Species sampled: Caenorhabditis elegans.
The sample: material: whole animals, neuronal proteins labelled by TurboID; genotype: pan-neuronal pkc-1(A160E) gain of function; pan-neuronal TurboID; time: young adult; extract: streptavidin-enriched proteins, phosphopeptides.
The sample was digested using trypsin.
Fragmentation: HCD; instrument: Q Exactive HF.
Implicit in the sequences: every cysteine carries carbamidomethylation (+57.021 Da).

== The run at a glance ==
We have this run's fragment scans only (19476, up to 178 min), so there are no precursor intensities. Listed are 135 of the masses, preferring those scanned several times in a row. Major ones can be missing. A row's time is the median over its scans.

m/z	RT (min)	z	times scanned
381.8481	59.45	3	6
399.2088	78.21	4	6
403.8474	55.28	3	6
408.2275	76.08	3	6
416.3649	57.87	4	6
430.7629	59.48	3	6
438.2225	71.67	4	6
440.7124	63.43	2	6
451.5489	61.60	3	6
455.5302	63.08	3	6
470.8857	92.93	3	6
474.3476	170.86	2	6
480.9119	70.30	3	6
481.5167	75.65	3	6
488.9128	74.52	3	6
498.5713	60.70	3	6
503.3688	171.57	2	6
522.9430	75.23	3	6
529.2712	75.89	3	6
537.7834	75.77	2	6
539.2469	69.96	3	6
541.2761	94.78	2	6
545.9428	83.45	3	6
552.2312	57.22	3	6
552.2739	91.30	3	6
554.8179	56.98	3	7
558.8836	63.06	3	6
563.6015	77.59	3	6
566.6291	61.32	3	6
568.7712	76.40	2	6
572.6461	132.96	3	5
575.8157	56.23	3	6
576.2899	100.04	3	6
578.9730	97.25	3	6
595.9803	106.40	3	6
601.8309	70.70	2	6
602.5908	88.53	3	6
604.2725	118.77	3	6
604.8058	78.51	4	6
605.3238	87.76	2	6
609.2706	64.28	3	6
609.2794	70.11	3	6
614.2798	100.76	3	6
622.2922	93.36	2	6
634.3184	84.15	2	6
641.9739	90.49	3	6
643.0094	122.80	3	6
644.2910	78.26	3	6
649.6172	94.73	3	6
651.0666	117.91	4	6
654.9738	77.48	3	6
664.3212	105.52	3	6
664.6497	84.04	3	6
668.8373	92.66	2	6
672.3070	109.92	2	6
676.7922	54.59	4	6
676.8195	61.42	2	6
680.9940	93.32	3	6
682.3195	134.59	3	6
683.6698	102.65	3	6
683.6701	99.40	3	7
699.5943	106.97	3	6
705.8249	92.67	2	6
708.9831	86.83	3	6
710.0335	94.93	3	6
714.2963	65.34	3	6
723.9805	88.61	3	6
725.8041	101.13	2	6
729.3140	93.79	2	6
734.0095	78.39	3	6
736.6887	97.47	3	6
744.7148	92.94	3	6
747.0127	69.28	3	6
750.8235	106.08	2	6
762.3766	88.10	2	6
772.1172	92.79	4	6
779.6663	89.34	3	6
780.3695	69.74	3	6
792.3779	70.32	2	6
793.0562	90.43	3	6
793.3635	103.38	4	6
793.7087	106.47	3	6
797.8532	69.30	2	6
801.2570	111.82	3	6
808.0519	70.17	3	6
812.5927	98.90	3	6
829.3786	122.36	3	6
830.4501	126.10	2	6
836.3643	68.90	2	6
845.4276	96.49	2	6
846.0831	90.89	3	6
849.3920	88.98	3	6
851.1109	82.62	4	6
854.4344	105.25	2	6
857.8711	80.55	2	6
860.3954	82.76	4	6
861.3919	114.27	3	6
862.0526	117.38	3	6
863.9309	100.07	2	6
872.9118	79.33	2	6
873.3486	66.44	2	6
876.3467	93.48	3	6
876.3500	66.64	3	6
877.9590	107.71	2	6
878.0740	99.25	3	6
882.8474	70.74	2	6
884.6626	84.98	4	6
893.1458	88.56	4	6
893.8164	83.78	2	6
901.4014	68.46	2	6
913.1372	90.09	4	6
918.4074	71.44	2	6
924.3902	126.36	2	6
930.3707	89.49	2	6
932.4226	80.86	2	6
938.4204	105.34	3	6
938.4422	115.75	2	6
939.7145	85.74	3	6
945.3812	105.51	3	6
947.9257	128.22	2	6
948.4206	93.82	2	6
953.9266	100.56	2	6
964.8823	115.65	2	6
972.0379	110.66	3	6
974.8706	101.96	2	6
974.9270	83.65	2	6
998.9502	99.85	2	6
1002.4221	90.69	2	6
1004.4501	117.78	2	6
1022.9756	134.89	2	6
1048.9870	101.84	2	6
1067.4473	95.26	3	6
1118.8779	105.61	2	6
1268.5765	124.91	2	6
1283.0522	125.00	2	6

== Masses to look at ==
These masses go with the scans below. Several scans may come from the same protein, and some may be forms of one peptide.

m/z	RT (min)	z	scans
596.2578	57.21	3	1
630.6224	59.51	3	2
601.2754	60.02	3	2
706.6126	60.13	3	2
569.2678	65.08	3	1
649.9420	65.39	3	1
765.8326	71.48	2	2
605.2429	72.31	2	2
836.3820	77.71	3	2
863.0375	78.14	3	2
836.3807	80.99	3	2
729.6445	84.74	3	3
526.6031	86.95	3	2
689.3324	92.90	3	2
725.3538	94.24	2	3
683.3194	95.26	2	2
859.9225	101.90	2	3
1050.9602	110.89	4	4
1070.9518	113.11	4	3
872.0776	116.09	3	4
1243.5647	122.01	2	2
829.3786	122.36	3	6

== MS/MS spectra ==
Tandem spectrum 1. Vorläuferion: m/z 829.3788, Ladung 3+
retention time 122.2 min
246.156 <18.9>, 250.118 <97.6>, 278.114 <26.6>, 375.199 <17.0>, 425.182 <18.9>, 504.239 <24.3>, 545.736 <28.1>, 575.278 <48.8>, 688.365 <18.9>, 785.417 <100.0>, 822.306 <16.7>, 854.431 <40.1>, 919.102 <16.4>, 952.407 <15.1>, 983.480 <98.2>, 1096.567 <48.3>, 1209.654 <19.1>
Peak annotations:
* 246.16 = y2
* 375.20 = y3
* 504.24 = y4
* 575.28 = y5
* 688.37 = y6
* 785.42 = y7
* 952.41 = y8
* 278.11 = b2
* 425.18 = b3
* 854.43 = y8-H3PO4
* 983.48 = y9-H3PO4
* 1096.57 = y10-H3PO4
* 1209.65 = y11-H3PO4
* 822.31 = b7-NH3
* 250.12 = a2
Sequences that fit: {"NYFNDNAPTAALLES(ph)PIAEEAR": "99%"}
From: Reticulon-like protein (ret-1, G5EDI2)

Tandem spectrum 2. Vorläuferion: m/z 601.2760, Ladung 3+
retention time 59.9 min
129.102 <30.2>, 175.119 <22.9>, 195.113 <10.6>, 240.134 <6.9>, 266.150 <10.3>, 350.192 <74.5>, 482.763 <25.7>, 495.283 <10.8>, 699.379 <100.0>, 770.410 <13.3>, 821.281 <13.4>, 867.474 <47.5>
Peak annotations:
* 175.12 = y1
* 699.38 = y6
* 350.19 = y6²⁺
* 770.41 = y7
* 867.47 = y8
* 482.76 = y9²⁺
* 240.13 = b2-NH3
* 195.11 = internal PP
* 266.15 = internal PPA
Sequences that fit: {"QKS(ph)PDSDPPAPPQTTR": "70%", "QKSPDS(ph)DPPAPPQTTR": "15%"}
Positional isomers that this scan does not fully resolve.
From: Mediator of RNA polymerase II transcription subunit 13 (let-19, Q93442)

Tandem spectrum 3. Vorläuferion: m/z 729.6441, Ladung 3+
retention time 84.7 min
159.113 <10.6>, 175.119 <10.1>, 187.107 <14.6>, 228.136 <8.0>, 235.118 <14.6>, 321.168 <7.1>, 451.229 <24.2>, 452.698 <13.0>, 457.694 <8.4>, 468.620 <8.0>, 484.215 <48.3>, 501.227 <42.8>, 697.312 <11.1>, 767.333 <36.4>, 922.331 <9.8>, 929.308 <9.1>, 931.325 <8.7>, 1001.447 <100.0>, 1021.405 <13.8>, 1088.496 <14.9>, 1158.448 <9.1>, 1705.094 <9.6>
Peak annotations:
* 175.12 = y1
* 451.23 = y3
* 767.33 = y6
* 452.70 = y7²⁺
* 1001.45 = y8
* 501.23 = y8²⁺
* 484.22 = b4-H3PO4
* 922.33 = b8-H2O
* 1021.41 = b9-H2O
* 1088.50 = b10-H3PO4
* 159.11 = internal SV-CO
* 187.11 = internal SV
* 235.12 = internal PH
Sequences that fit: {"REES(ph)PSSSVFPHNSDFER": "85%"}
From: Gamma tubulin complex component protein N-terminal domain-containing protein (gip-1, Q8ITY3)

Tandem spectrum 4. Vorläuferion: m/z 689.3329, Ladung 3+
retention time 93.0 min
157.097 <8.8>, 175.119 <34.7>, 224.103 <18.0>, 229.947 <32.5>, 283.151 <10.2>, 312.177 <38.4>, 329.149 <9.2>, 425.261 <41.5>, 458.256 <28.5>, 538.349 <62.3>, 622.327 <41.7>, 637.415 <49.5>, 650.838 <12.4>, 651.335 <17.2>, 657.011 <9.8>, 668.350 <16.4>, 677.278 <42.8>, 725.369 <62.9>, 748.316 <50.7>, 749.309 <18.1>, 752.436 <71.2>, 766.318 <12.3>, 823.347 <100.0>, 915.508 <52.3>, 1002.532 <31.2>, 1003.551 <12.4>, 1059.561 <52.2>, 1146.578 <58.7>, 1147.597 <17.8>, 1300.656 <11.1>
Peak annotations:
* 175.12 = y1
* 312.18 = y2
* 425.26 = y3
* 538.35 = y4
* 637.42 = y5
* 752.44 = y6
* 915.51 = y7
* 458.26 = y7²⁺
* 1002.53 = y8
* 1059.56 = y9
* 1146.58 = y10
* 622.33 = y11²⁺
* 1300.66 = y12
* 650.84 = y12²⁺
* 766.32 = b7
* 823.35 = b8
* 283.15 = b3-H3PO4
* 677.28 = b6-H2O
* 668.35 = b7-H3PO4
* 748.32 = b7-H2O
* 749.31 = b7-NH3
* 725.37 = b8-H3PO4
* 651.34 = y12²⁺ 13C
Sequences that fit: {"RGS(ph)LNSAGPSGSYDVLLHR": "95%"}
From: Guanylate kinase (magi-1, C1P633)

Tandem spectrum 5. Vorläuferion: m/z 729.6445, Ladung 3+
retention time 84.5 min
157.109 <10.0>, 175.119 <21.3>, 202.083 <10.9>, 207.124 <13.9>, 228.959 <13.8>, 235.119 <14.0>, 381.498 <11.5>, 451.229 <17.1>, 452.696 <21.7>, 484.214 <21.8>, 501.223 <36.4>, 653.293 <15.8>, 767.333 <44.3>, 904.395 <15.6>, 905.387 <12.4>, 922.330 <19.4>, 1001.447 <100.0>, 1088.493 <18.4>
Same precursor as scan 3 and at about the same time. Recurring here: scan 3's y1, y3, y6, y7²⁺, y8 and y8²⁺.
Peak annotations:
* 175.12 = y1
* 451.23 = y3
* 653.29 = y5
* 767.33 = y6
* 904.40 = y7
* 452.70 = y7²⁺
* 1001.45 = y8
* 501.22 = y8²⁺
* 157.11 = y1-H2O
* 484.21 = b4-H3PO4
* 922.33 = b8-H2O
* 1088.49 = b10-H3PO4
* 202.08 = internal NS
* 207.12 = internal PH-CO
* 235.12 = internal PH
Sequences that fit: {"REES(ph)PSSSVFPHNSDFER": "80%"}
From: Gamma tubulin complex component protein N-terminal domain-containing protein (gip-1, Q8ITY3), if the peptide is right

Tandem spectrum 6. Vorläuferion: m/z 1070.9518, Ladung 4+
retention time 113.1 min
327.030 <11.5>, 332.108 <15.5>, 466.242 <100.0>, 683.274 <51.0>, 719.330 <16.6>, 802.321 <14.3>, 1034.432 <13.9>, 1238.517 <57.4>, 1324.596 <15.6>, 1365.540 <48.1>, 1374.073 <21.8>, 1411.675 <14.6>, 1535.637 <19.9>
Peak annotations:
* 1238.52 = y10
* 1034.43 = b8
* 1365.54 = b11
* 683.27 = b11²⁺
* 1535.64 = b13
* 1324.60 = y23-H3PO4²⁺
* 466.24 = b4-H3PO4
* 719.33 = b13-H3PO4²⁺
* 332.11 = internal TDD
Sequences that fit: {"REPT(ph)PPFETDDVAPLSDDKPQFGNQT(ph)PEEDETTFDR": "45%", "REPT(ph)PPFETDDVAPLS(ph)DDKPQFGNQTPEEDETTFDR": "10%"}
Positional isomers that this scan does not fully resolve.
From: Reticulon-like protein (ret-1, G5EDI2), if the peptide is right

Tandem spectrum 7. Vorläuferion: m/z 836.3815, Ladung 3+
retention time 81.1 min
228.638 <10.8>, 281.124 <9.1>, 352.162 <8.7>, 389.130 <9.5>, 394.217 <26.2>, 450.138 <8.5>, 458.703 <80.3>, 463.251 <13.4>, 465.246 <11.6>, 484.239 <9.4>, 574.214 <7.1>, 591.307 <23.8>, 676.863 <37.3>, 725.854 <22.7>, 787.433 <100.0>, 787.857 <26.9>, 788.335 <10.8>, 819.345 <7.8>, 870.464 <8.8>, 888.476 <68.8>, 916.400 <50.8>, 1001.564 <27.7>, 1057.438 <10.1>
Peak annotations:
* 463.25 = y4
* 591.31 = y5
* 787.43 = y7
* 394.22 = y7²⁺
* 888.48 = y8
* 1001.56 = y9
* 725.85 = y14²⁺
* 574.21 = b6
* 1057.44 = b11
* 870.46 = y8-H2O
* 676.86 = y14-H3PO4²⁺
* 389.13 = internal SGED
* 450.14 = internal PGS(ph)GA
* 484.24 = internal PVSAE
Sequences that fit: {"ANSGEDPVSAEPGS(ph)GAITPVQTQSK": "90%"}
From: CCR4-NOT transcription complex subunit let-711 (let-711, Q20937)

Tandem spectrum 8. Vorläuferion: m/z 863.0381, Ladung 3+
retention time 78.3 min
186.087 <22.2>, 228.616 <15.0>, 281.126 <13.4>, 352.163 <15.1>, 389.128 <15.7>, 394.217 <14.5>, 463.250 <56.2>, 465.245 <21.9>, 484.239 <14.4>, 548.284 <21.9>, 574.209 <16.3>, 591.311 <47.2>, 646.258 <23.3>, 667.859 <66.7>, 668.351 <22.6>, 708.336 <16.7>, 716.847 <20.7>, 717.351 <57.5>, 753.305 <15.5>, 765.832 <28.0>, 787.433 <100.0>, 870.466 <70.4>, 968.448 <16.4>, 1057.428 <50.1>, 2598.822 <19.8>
Relative to scan 7, this peptide measures about 79.97 Da heavier. Recurring here: that scan's b6, b11, y4, y5, y7 and y7²⁺. Moved by the same mass, divided by the ion's charge: that scan's y8 to 968.45, y14²⁺ to 765.83.
Peak annotations:
* 463.25 = y4
* 591.31 = y5
* 787.43 = y7
* 394.22 = y7²⁺
* 968.45 = y8
* 765.83 = y14²⁺
* 186.09 = b2
* 574.21 = b6
* 1057.43 = b11
* 870.47 = y8-H3PO4
* 716.85 = y14-H3PO4²⁺
* 753.31 = b8-NH3
* 389.13 = internal SGED
* 484.24 = internal PVSAE
Sequences that fit: {"ANSGEDPVSAEPGS(ph)GAIT(ph)PVQTQSK": "90%"}
From: CCR4-NOT transcription complex subunit let-711 (let-711, Q20937)

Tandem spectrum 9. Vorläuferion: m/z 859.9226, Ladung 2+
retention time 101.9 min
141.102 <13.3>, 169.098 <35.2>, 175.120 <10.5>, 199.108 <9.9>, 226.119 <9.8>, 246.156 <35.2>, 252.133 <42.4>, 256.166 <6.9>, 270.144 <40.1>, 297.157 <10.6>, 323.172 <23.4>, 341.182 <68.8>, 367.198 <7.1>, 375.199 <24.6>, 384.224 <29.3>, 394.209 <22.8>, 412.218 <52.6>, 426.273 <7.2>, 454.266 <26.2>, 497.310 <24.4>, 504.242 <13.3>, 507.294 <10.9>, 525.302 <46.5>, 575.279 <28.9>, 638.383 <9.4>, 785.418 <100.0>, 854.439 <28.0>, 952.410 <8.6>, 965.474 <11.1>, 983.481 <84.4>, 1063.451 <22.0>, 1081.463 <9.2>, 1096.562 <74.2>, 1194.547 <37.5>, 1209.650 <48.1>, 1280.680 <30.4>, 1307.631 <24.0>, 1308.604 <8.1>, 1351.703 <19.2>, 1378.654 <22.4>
Compared with scan 1, the neutral mass is about 767.28 Da lighter. Recurring here: that scan's y2, y3, y4, y5, y7 and y8.
Peak annotations:
* 175.12 = y1
* 246.16 = y2
* 375.20 = y3
* 504.24 = y4
* 575.28 = y5
* 785.42 = y7
* 952.41 = y8
* 1081.46 = y9
* 1194.55 = y10
* 1307.63 = y11
* 1378.65 = y12
* 169.10 = b2
* 270.14 = b3
* 341.18 = b4
* 412.22 = b5
* 525.30 = b6
* 638.38 = b7
* 854.44 = y8-H3PO4
* 983.48 = y9-H3PO4
* 1063.45 = y9-H2O
* 1096.56 = y10-H3PO4
* 1209.65 = y11-H3PO4
* 1280.68 = y12-H3PO4
* 1351.70 = y13-H3PO4
* 252.13 = b3-H2O
* 323.17 = b4-H2O
* 394.21 = b5-H2O
* 507.29 = b6-H2O
* 141.10 = a2
* 384.22 = a5
* 497.31 = a6
* 199.11 = internal PT
* 256.17 = internal AAL
* 454.27 = internal PTAAL
Sequences that fit: {"APTAALLES(ph)PIAEEAR": "99%"}
From: Reticulon-like protein (ret-1, G5EDI2)

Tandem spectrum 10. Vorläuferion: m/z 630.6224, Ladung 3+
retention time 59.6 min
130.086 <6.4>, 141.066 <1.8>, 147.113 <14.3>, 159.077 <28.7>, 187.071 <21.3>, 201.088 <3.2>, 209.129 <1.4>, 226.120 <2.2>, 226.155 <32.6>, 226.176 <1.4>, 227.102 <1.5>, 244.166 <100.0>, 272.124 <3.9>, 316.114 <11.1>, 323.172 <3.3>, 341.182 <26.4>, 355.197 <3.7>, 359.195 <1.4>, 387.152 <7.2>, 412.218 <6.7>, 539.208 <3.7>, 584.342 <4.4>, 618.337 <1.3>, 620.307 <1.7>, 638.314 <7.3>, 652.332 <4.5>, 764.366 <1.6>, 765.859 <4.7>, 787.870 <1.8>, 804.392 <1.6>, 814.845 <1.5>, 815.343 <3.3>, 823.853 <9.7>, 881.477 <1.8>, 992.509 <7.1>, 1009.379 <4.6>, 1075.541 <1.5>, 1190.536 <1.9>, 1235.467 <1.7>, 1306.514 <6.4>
Peak annotations:
* 147.11 = y1
* 244.17 = y2
* 359.20 = y3
* 584.34 = y5
* 881.48 = y8
* 618.34 = y11²⁺
* 787.87 = y14²⁺
* 187.07 = b2
* 316.11 = b3
* 387.15 = b4
* 1009.38 = b9
* 1235.47 = b11
* 1306.51 = b12
* 823.85 = b15²⁺
* 130.09 = y1-NH3
* 226.16 = y2-H2O
* 341.18 = y3-H2O
* 992.51 = y9-H2O
* 814.85 = b15-H2O²⁺
* 815.34 = b15-NH3²⁺
* 159.08 = a2
* 201.09 = internal AE
* 227.10 = internal EP
* 272.12 = internal AEA
* 355.20 = internal PKE
* 412.22 = internal APKD
* 638.31 = internal PEAPKD
* 652.33 = internal PKEPEA
Sequences that fit: {"DAEAST(ph)PKEPEAPKDPK": "80%", "DAEAS(ph)TPKEPEAPKDPK": "20%"}
Positional isomers that this scan does not fully resolve.
From: Calponin homology domain-containing protein (chdp-1, P91027)

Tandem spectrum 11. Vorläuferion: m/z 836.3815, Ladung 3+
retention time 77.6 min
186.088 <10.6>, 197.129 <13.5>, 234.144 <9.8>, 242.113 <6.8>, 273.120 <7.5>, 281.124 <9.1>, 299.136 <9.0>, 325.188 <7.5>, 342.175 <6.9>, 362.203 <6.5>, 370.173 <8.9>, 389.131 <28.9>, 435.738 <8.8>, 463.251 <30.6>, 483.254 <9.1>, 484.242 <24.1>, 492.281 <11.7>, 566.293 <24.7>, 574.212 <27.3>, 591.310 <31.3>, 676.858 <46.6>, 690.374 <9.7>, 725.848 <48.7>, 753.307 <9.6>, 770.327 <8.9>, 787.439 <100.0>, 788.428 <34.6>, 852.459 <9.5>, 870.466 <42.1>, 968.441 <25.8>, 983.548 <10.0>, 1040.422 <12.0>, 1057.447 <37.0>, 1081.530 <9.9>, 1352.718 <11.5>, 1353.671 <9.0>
Same precursor as scan 7, but 4 min earlier. A modification may sit on another residue here, which would move the fragments between the two sites. Shared peaks include that scan's b6, b11, y4, y5, y7 and y14²⁺.
Peak annotations:
* 234.14 = y2
* 362.20 = y3
* 463.25 = y4
* 591.31 = y5
* 690.37 = y6
* 787.44 = y7
* 968.44 = y8
* 1081.53 = y9
* 725.85 = y14²⁺
* 186.09 = b2
* 273.12 = b3
* 574.21 = b6
* 770.33 = b8
* 1057.45 = b11
* 870.47 = y8-H3PO4
* 435.74 = y8-H3PO4²⁺
* 983.55 = y9-H3PO4
* 492.28 = y9-H3PO4²⁺
* 1352.72 = y14-H3PO4
* 676.86 = y14-H3PO4²⁺
* 753.31 = b8-NH3
* 1040.42 = b11-NH3
* 197.13 = internal PV
* 242.11 = internal PGS
* 299.14 = internal PGSG
* 325.19 = internal PVQ
* 370.17 = internal PGSGA
* 389.13 = internal SGED
* 483.25 = internal PGSGAI
* 484.24 = internal PVSAE
Sequences that fit: {"ANSGEDPVSAEPGSGAIT(ph)PVQTQSK": "99%"}
From: CCR4-NOT transcription complex subunit let-711 (let-711, Q20937)

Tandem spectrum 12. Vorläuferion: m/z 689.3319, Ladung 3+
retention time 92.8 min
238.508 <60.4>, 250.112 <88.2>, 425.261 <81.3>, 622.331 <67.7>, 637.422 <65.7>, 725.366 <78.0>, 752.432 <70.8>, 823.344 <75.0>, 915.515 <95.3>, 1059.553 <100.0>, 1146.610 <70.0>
Same precursor as scan 4 and at about the same time. A modification may sit on another residue here, which would move the fragments between the two sites. The peaks in common include scan 4's b8, y3, y5, y6, y7, y9 and y11²⁺.
Peak annotations:
* 425.26 = y3
* 637.42 = y5
* 752.43 = y6
* 915.52 = y7
* 1059.55 = y9
* 1146.61 = y10
* 622.33 = y11²⁺
* 823.34 = b8
* 725.37 = b8-H3PO4
Sequences that fit: {"RGSLNS(ph)AGPSGSYDVLLHR": "55%", "RGS(ph)LNSAGPSGSYDVLLHR": "35%"}
Positional isomers that this scan does not fully resolve.
From: Guanylate kinase (magi-1, C1P633)

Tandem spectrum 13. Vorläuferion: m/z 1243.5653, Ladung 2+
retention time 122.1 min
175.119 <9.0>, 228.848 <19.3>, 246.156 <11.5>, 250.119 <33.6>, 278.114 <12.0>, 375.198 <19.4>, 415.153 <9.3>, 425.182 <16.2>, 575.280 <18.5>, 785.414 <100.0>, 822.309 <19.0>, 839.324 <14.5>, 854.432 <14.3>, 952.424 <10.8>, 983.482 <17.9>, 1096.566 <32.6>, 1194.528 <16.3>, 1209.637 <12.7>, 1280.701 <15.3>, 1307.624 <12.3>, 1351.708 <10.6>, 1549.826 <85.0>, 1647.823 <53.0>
The same neutral mass as scan 1, in a different charge state and at about the same time. The peaks in common include scan 1's b2, b3, y2, y3, y5, y7 and y8.
Peak annotations:
* 175.12 = y1
* 246.16 = y2
* 375.20 = y3
* 575.28 = y5
* 785.41 = y7
* 952.42 = y8
* 1194.53 = y10
* 1307.62 = y11
* 278.11 = b2
* 425.18 = b3
* 839.32 = b7
* 854.43 = y8-H3PO4
* 983.48 = y9-H3PO4
* 1096.57 = y10-H3PO4
* 1209.64 = y11-H3PO4
* 1280.70 = y12-H3PO4
* 1351.71 = y13-H3PO4
* 1549.83 = y15-H3PO4
* 822.31 = b7-NH3
* 250.12 = a2
Sequences that fit: {"NYFNDNAPTAALLES(ph)PIAEEAR": "99%"}
From: Reticulon-like protein (ret-1, G5EDI2)

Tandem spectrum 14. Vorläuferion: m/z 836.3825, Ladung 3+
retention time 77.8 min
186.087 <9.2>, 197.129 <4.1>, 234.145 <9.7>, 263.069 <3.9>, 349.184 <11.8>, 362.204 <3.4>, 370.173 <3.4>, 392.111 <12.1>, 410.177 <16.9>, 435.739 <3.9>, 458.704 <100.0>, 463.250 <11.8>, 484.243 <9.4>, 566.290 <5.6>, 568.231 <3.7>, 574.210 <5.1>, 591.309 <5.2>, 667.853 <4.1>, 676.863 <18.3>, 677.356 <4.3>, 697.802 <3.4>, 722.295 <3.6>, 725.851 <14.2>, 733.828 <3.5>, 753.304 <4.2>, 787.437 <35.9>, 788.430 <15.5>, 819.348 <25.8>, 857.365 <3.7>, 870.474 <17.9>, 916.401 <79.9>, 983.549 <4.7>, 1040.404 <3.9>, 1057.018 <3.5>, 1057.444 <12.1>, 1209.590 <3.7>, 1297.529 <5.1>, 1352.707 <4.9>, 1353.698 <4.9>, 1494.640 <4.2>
The same precursor as scan 7, but 3 min earlier. A modification may sit on another residue here, which would move the fragments between the two sites. Recurring here: that scan's b6, b11, y4, y5, y7 and y14²⁺.
Peak annotations:
* 234.15 = y2
* 362.20 = y3
* 463.25 = y4
* 591.31 = y5
* 787.44 = y7
* 1209.59 = y11
* 725.85 = y14²⁺
* 186.09 = b2
* 574.21 = b6
* 857.37 = b9
* 1057.44 = b11
* 870.47 = y8-H3PO4
* 435.74 = y8-H3PO4²⁺
* 983.55 = y9-H3PO4
* 1352.71 = y14-H3PO4
* 676.86 = y14-H3PO4²⁺
* 753.30 = b8-NH3
* 370.17 = internal PGSGA
* 484.24 = internal PVSAE
Sequences that fit: {"ANSGEDPVSAEPGSGAIT(ph)PVQTQSK": "99%"}
From: CCR4-NOT transcription complex subunit let-711 (let-711, Q20937)

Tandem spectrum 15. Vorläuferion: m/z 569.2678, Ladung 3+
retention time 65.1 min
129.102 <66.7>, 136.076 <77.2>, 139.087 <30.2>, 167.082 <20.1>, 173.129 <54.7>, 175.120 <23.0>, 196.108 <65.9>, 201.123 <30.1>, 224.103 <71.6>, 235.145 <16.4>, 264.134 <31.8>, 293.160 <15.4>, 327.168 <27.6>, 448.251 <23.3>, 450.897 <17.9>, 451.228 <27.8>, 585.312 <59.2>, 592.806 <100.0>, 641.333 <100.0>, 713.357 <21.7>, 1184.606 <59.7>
Peak annotations:
* 175.12 = y1
* 448.25 = y4
* 585.31 = y5
* 293.16 = y5²⁺
* 1184.61 = y12
* 592.81 = y12²⁺
* 641.33 = y13²⁺
* 201.12 = b2
* 327.17 = b4-H3PO4
* 173.13 = a2
Sequences that fit: {"ISGS(ph)PPGSSGTIHATTR": "50%", "IS(ph)GSPPGSSGTIHATTR": "40%"}
Positional isomers that this scan does not fully resolve.
From: Ephrin receptor 1 (vab-1, O61460)

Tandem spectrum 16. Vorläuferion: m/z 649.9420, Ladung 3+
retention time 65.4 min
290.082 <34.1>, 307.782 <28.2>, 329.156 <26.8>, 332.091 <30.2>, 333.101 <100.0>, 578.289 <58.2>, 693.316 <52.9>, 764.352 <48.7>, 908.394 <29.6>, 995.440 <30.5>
Peak annotations:
* 578.29 = y6
* 693.32 = y7
* 764.35 = y8
* 995.44 = y11
Sequences that fit: {"QTVS(ph)PQMTSGSADGASSTR": "70%", "QT(ph)VSPQMTSGSADGASSTR": "10%", "QTVSPQMT(ph)SGSADGASSTR": "10%"}
Positional isomers that this scan does not fully resolve.
From: GTPase-activating protein pac-1 (pac-1, P34288)

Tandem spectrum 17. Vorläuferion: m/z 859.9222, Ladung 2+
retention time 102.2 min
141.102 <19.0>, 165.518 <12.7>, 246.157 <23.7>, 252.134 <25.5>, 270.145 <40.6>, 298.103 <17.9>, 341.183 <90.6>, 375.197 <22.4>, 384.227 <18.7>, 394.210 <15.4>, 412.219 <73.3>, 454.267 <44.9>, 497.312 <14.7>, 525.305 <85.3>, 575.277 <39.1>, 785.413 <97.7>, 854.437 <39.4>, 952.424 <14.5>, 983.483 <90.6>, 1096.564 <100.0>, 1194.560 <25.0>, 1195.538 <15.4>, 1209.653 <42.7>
The same precursor as scan 9 and at about the same time. Recurring here: scan 9's b5, b6, y2, y3, y5, y7, y8 and y10.
Peak annotations:
* 246.16 = y2
* 375.20 = y3
* 575.28 = y5
* 785.41 = y7
* 952.42 = y8
* 1194.56 = y10
* 270.15 = b3
* 341.18 = b4
* 412.22 = b5
* 525.31 = b6
* 854.44 = y8-H3PO4
* 983.48 = y9-H3PO4
* 1096.56 = y10-H3PO4
* 1209.65 = y11-H3PO4
* 252.13 = b3-H2O
* 394.21 = b5-H2O
* 141.10 = a2
* 384.23 = a5
* 497.31 = a6
* 454.27 = internal PTAAL
Sequences that fit: {"APTAALLES(ph)PIAEEAR": "99%"}
From: Reticulon-like protein (ret-1, G5EDI2)

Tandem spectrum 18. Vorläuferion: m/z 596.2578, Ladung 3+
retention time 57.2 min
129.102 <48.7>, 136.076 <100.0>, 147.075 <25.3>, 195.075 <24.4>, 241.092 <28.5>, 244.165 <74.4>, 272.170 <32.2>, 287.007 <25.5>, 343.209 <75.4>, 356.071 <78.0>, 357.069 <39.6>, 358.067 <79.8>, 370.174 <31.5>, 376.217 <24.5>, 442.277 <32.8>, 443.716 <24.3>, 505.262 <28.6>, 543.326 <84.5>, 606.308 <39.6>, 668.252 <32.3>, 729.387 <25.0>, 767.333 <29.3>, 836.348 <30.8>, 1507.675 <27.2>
Peak annotations:
* 272.17 = y2
* 343.21 = y3
* 442.28 = y4
* 543.33 = y5
* 729.39 = y7
* 370.17 = b3-NH3
Sequences that fit: {"RTENSSES(ph)SGETVAPR": "30%", "RTENSSESS(ph)GETVAPR": "20%", "RTENS(ph)SESSGETVAPR": "15%", "RTENSS(ph)ESSGETVAPR": "15%"}
Positional isomers that this scan does not fully resolve.
From: Nuclear pore complex protein npp-16 (npp-16, Q7K6X4), if the peptide is right

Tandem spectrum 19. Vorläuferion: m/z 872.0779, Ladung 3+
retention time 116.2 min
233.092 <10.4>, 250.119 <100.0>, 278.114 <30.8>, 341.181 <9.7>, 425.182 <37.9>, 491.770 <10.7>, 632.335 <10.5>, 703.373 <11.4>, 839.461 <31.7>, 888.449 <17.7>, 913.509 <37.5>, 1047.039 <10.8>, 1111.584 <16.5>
Against scan 13, this peptide measures about 128.10 Da heavier. Recurring here: that scan's b2 and b3. Shifted by that mass: scan 13's y5 to 703.37 (y6 here), y7 to 913.51 (y8 here).
Peak annotations:
* 632.34 = y5
* 703.37 = y6
* 913.51 = y8
* 888.45 = y16²⁺
* 278.11 = b2
* 425.18 = b3
* 491.77 = y9-H3PO4²⁺
* 839.46 = y16-H3PO4²⁺
* 250.12 = a2
* 341.18 = internal APTA
Sequences that fit: {"NYFNDNAPTAALLES(ph)PIAEEARK": "90%"}
From: Reticulon-like protein (ret-1, G5EDI2)

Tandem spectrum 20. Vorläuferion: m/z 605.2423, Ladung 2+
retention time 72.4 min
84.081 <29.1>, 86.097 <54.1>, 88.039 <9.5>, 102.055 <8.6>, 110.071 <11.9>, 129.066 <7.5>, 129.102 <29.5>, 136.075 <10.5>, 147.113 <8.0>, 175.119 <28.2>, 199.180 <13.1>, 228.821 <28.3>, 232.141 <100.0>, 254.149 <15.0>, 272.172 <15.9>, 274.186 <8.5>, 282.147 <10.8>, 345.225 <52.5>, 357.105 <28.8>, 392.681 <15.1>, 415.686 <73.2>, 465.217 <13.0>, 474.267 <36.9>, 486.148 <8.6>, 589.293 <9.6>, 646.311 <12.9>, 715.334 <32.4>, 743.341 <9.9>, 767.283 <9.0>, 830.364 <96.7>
Peak annotations:
* 175.12 = y1
* 232.14 = y2
* 345.23 = y3
* 474.27 = y4
* 589.29 = y5
* 646.31 = y6
* 282.15 = b3
* 715.33 = y7-H3PO4
* 830.36 = y8-H3PO4
* 415.69 = y8-H3PO4²⁺
* 465.22 = y9-H3PO4²⁺
* 767.28 = b8-H3PO4
* 254.15 = a3
* 86.10 = imm(L/I)
* 88.04 = imm(D)
* 102.06 = imm(E)
Sequences that fit: {"(pyro)-QAVDS(ph)GDEIGR": "99%"}
From: Reticulon-like protein (ret-1, G5EDI2)

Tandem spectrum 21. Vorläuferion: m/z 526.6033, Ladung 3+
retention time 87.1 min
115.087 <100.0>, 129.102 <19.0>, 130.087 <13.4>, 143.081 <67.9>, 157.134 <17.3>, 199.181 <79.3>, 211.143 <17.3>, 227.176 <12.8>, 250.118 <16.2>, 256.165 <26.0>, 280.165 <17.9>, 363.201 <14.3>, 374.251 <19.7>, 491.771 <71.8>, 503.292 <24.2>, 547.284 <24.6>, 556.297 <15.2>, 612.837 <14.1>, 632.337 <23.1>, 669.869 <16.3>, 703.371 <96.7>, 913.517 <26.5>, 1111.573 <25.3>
Relative to scan 19, the neutral mass is about 1036.42 Da lighter. Recurring here: that scan's y5, y6 and y8.
Peak annotations:
* 374.25 = y3
* 503.29 = y4
* 632.34 = y5
* 703.37 = y6
* 913.52 = y8
* 143.08 = b2
* 256.17 = b3
* 129.10 = y1-H2O
* 130.09 = y1-NH3
* 491.77 = y9-H3PO4²⁺
* 1111.57 = y10-H3PO4
* 556.30 = y10-H3PO4²⁺
* 612.84 = y11-H3PO4²⁺
* 115.09 = a2
* 199.18 = internal LL-CO
* 211.14 = internal PI
* 227.18 = internal LL
Sequences that fit: {"AALLES(ph)PIAEEARK": "99%"}
From: Reticulon-like protein (ret-1, G5EDI2)

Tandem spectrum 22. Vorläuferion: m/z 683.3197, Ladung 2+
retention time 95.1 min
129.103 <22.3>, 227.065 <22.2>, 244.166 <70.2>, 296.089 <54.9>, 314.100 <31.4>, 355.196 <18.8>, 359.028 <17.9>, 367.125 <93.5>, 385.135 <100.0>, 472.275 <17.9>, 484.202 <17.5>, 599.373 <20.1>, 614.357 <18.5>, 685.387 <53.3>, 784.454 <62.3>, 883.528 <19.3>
Peak annotations:
* 244.17 = y2
* 472.28 = y4
* 614.36 = y6
* 685.39 = y7
* 784.45 = y8
* 883.53 = y9
* 129.10 = y1-H2O
* 355.20 = y3-H2O
* 227.07 = b2-H3PO4
* 314.10 = b3-H3PO4
* 385.14 = b4-H3PO4
* 484.20 = b5-H3PO4
Sequences that fit: {"(ac)-S(ph)DSAVVAAAVEPK": "60%", "(ac)-SDS(ph)AVVAAAVEPK": "40%"}
Positional isomers that this scan does not fully resolve.
From: Histone 24 (his-24, P10771)

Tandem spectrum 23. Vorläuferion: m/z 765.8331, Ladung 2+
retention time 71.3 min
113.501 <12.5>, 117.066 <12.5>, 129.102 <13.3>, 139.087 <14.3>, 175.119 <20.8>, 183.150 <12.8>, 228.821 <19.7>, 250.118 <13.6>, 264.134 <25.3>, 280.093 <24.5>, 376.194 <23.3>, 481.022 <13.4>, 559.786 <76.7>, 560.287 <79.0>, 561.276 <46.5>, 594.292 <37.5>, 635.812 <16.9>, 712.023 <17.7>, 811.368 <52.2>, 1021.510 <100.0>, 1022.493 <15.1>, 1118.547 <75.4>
Peak annotations: no ion series assigned
Sequences that fit: no reliable match

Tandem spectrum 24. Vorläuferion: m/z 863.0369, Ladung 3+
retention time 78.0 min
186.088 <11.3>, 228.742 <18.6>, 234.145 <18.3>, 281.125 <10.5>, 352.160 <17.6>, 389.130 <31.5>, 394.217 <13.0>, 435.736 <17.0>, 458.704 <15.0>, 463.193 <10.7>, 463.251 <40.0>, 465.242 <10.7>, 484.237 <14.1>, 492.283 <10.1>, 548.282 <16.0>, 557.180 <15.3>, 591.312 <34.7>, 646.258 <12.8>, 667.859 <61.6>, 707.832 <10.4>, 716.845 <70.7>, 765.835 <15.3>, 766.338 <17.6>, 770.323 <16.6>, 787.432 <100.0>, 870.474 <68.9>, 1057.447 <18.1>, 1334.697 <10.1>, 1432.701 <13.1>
Same precursor as scan 8 and at about the same time. Shared peaks include that scan's b2, b11, y4, y5, y7, y7²⁺ and y14²⁺.
Peak annotations:
* 234.15 = y2
* 463.25 = y4
* 591.31 = y5
* 787.43 = y7
* 394.22 = y7²⁺
* 765.84 = y14²⁺
* 186.09 = b2
* 770.32 = b8
* 1057.45 = b11
* 870.47 = y8-H3PO4
* 435.74 = y8-H3PO4²⁺
* 492.28 = y9-H3PO4²⁺
* 1432.70 = y14-H3PO4
* 716.85 = y14-H3PO4²⁺
* 557.18 = b6-NH3
* 389.13 = internal SGED
* 463.19 = internal AIT(ph)P
* 766.34 = y14²⁺ 13C
Sequences that fit: {"ANSGEDPVSAEPGS(ph)GAIT(ph)PVQTQSK": "90%"}
From: CCR4-NOT transcription complex subunit let-711 (let-711, Q20937)

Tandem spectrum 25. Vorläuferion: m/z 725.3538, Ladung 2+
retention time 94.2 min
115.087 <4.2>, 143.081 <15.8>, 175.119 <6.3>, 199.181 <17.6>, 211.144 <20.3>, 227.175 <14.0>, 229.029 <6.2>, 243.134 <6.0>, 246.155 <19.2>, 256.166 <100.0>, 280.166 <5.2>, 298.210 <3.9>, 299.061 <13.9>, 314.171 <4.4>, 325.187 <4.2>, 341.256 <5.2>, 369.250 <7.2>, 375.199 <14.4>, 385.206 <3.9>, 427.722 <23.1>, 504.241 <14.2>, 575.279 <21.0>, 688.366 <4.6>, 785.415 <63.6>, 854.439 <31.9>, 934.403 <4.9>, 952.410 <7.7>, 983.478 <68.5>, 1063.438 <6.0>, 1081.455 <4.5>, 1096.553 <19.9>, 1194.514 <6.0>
Against scan 21, this peptide measures about 128.10 Da lighter. The peaks in common include scan 21's b2 and b3. Moved by the same mass: that scan's y3 to 246.16 (y2 here), y4 to 375.20 (y3 here), y5 to 504.24 (y4 here), y6 to 575.28 (y5 here), y8 to 785.42 (y7 here).
Peak annotations:
* 175.12 = y1
* 246.16 = y2
* 375.20 = y3
* 504.24 = y4
* 575.28 = y5
* 688.37 = y6
* 785.42 = y7
* 952.41 = y8
* 1081.46 = y9
* 143.08 = b2
* 256.17 = b3
* 369.25 = b4
* 854.44 = y8-H3PO4
* 934.40 = y8-H2O
* 427.72 = y8-H3PO4²⁺
* 983.48 = y9-H3PO4
* 1063.44 = y9-H2O
* 1096.55 = y10-H3PO4
* 115.09 = a2
* 341.26 = a4
* 199.18 = internal LL-CO
* 211.14 = internal PI
* 227.18 = internal LL
* 243.13 = internal LE
* 298.21 = internal ALL
* 314.17 = internal IAE
Sequences that fit: {"AALLES(ph)PIAEEAR": "99%"}
From: Reticulon-like protein (ret-1, G5EDI2)

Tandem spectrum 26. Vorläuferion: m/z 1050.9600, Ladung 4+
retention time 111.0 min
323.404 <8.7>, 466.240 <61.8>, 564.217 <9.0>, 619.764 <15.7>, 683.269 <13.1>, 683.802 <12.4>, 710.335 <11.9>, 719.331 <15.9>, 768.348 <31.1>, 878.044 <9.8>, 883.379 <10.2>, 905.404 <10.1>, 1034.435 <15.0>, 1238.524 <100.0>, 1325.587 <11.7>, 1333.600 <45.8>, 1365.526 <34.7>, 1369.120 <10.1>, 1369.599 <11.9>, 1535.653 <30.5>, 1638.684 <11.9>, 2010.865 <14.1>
Peak annotations:
* 768.35 = y6
* 883.38 = y7
* 1238.52 = y10
* 619.76 = y10²⁺
* 1638.68 = y14
* 2010.87 = y17
* 1333.60 = y23²⁺
* 1369.12 = y24²⁺
* 564.22 = b4
* 905.40 = b7
* 1034.44 = b8
* 1365.53 = b11
* 683.27 = b11²⁺
* 1535.65 = b13
* 466.24 = b4-H3PO4
* 719.33 = b13-H3PO4²⁺
Sequences that fit: {"REPT(ph)PPFETDDVAPLSDDKPQFGNQTPEEDETTFDR": "90%"}
From: Reticulon-like protein (ret-1, G5EDI2)

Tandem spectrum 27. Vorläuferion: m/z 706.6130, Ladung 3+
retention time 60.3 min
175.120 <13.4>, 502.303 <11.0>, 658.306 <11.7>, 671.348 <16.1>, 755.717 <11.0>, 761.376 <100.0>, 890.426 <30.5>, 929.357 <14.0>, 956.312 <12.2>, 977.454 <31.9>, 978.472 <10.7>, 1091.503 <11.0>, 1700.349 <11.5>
Peak annotations:
* 175.12 = y1
* 502.30 = y4
* 761.38 = y7
* 890.43 = y8
* 977.45 = y9
* 1091.50 = y10
* 929.36 = y17-NH3²⁺
Sequences that fit: {"KNS(ph)DSNDNANSEGSDEVVR via the M+1 peak": "90%"}
From: Mammalian cell Death Associated Protein related (dap-1, Q22850)

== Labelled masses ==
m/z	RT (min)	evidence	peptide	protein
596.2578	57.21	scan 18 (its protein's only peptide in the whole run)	RTENSSES(ph)SGETVAPR (only a guess)	npp-16, if the peptide is right (rests on one peptide)
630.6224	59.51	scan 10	DAEAST(ph)PKEPEAPKDPK (site uncertain)	chdp-1
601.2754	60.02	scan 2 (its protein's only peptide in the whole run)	QKS(ph)PDSDPPAPPQTTR (site uncertain)	let-19 (rests on one peptide)
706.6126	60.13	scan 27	KNS(ph)DSNDNANSEGSDEVVR via the M+1 peak	dap-1
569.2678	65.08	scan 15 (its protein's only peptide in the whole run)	ISGS(ph)PPGSSGTIHATTR (site uncertain)	vab-1 (rests on one peptide)
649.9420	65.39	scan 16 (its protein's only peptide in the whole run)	QTVS(ph)PQMTSGSADGASSTR (site uncertain)	pac-1 (rests on one peptide)
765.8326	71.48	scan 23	unassigned	-
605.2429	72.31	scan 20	(pyro)-QAVDS(ph)GDEIGR	ret-1
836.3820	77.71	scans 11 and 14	ANSGEDPVSAEPGSGAIT(ph)PVQTQSK	let-711
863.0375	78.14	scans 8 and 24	ANSGEDPVSAEPGS(ph)GAIT(ph)PVQTQSK	let-711
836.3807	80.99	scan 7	ANSGEDPVSAEPGS(ph)GAITPVQTQSK	let-711
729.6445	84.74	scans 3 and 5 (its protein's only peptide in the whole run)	REES(ph)PSSSVFPHNSDFER	gip-1 (rests on one peptide)
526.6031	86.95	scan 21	AALLES(ph)PIAEEARK	ret-1
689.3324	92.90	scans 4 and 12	RGS(ph)LNSAGPSGSYDVLLHR	magi-1
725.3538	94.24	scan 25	AALLES(ph)PIAEEAR	ret-1
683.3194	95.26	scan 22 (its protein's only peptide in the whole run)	(ac)-S(ph)DSAVVAAAVEPK (site uncertain)	his-24 (rests on one peptide)
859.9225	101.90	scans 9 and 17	APTAALLES(ph)PIAEEAR	ret-1
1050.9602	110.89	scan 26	REPT(ph)PPFETDDVAPLSDDKPQFGNQTPEEDETTFDR	ret-1
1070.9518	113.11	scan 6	REPT(ph)PPFETDDVAPLSDDKPQFGNQT(ph)PEEDETTFDR (only a guess)	ret-1, if the peptide is right
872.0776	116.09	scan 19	NYFNDNAPTAALLES(ph)PIAEEARK	ret-1
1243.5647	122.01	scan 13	NYFNDNAPTAALLES(ph)PIAEEAR	ret-1
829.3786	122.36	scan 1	NYFNDNAPTAALLES(ph)PIAEEAR	ret-1

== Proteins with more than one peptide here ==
- Scans 1, 9, 13, 17, 19, 20, 21, 25 and 26: 7 peptides of Reticulon-like protein (ret-1, G5EDI2). These scans cover residues 2817-2839, 2854-2864 and 2950-2985 of its 3303 residues. Scan 6 may belong here too.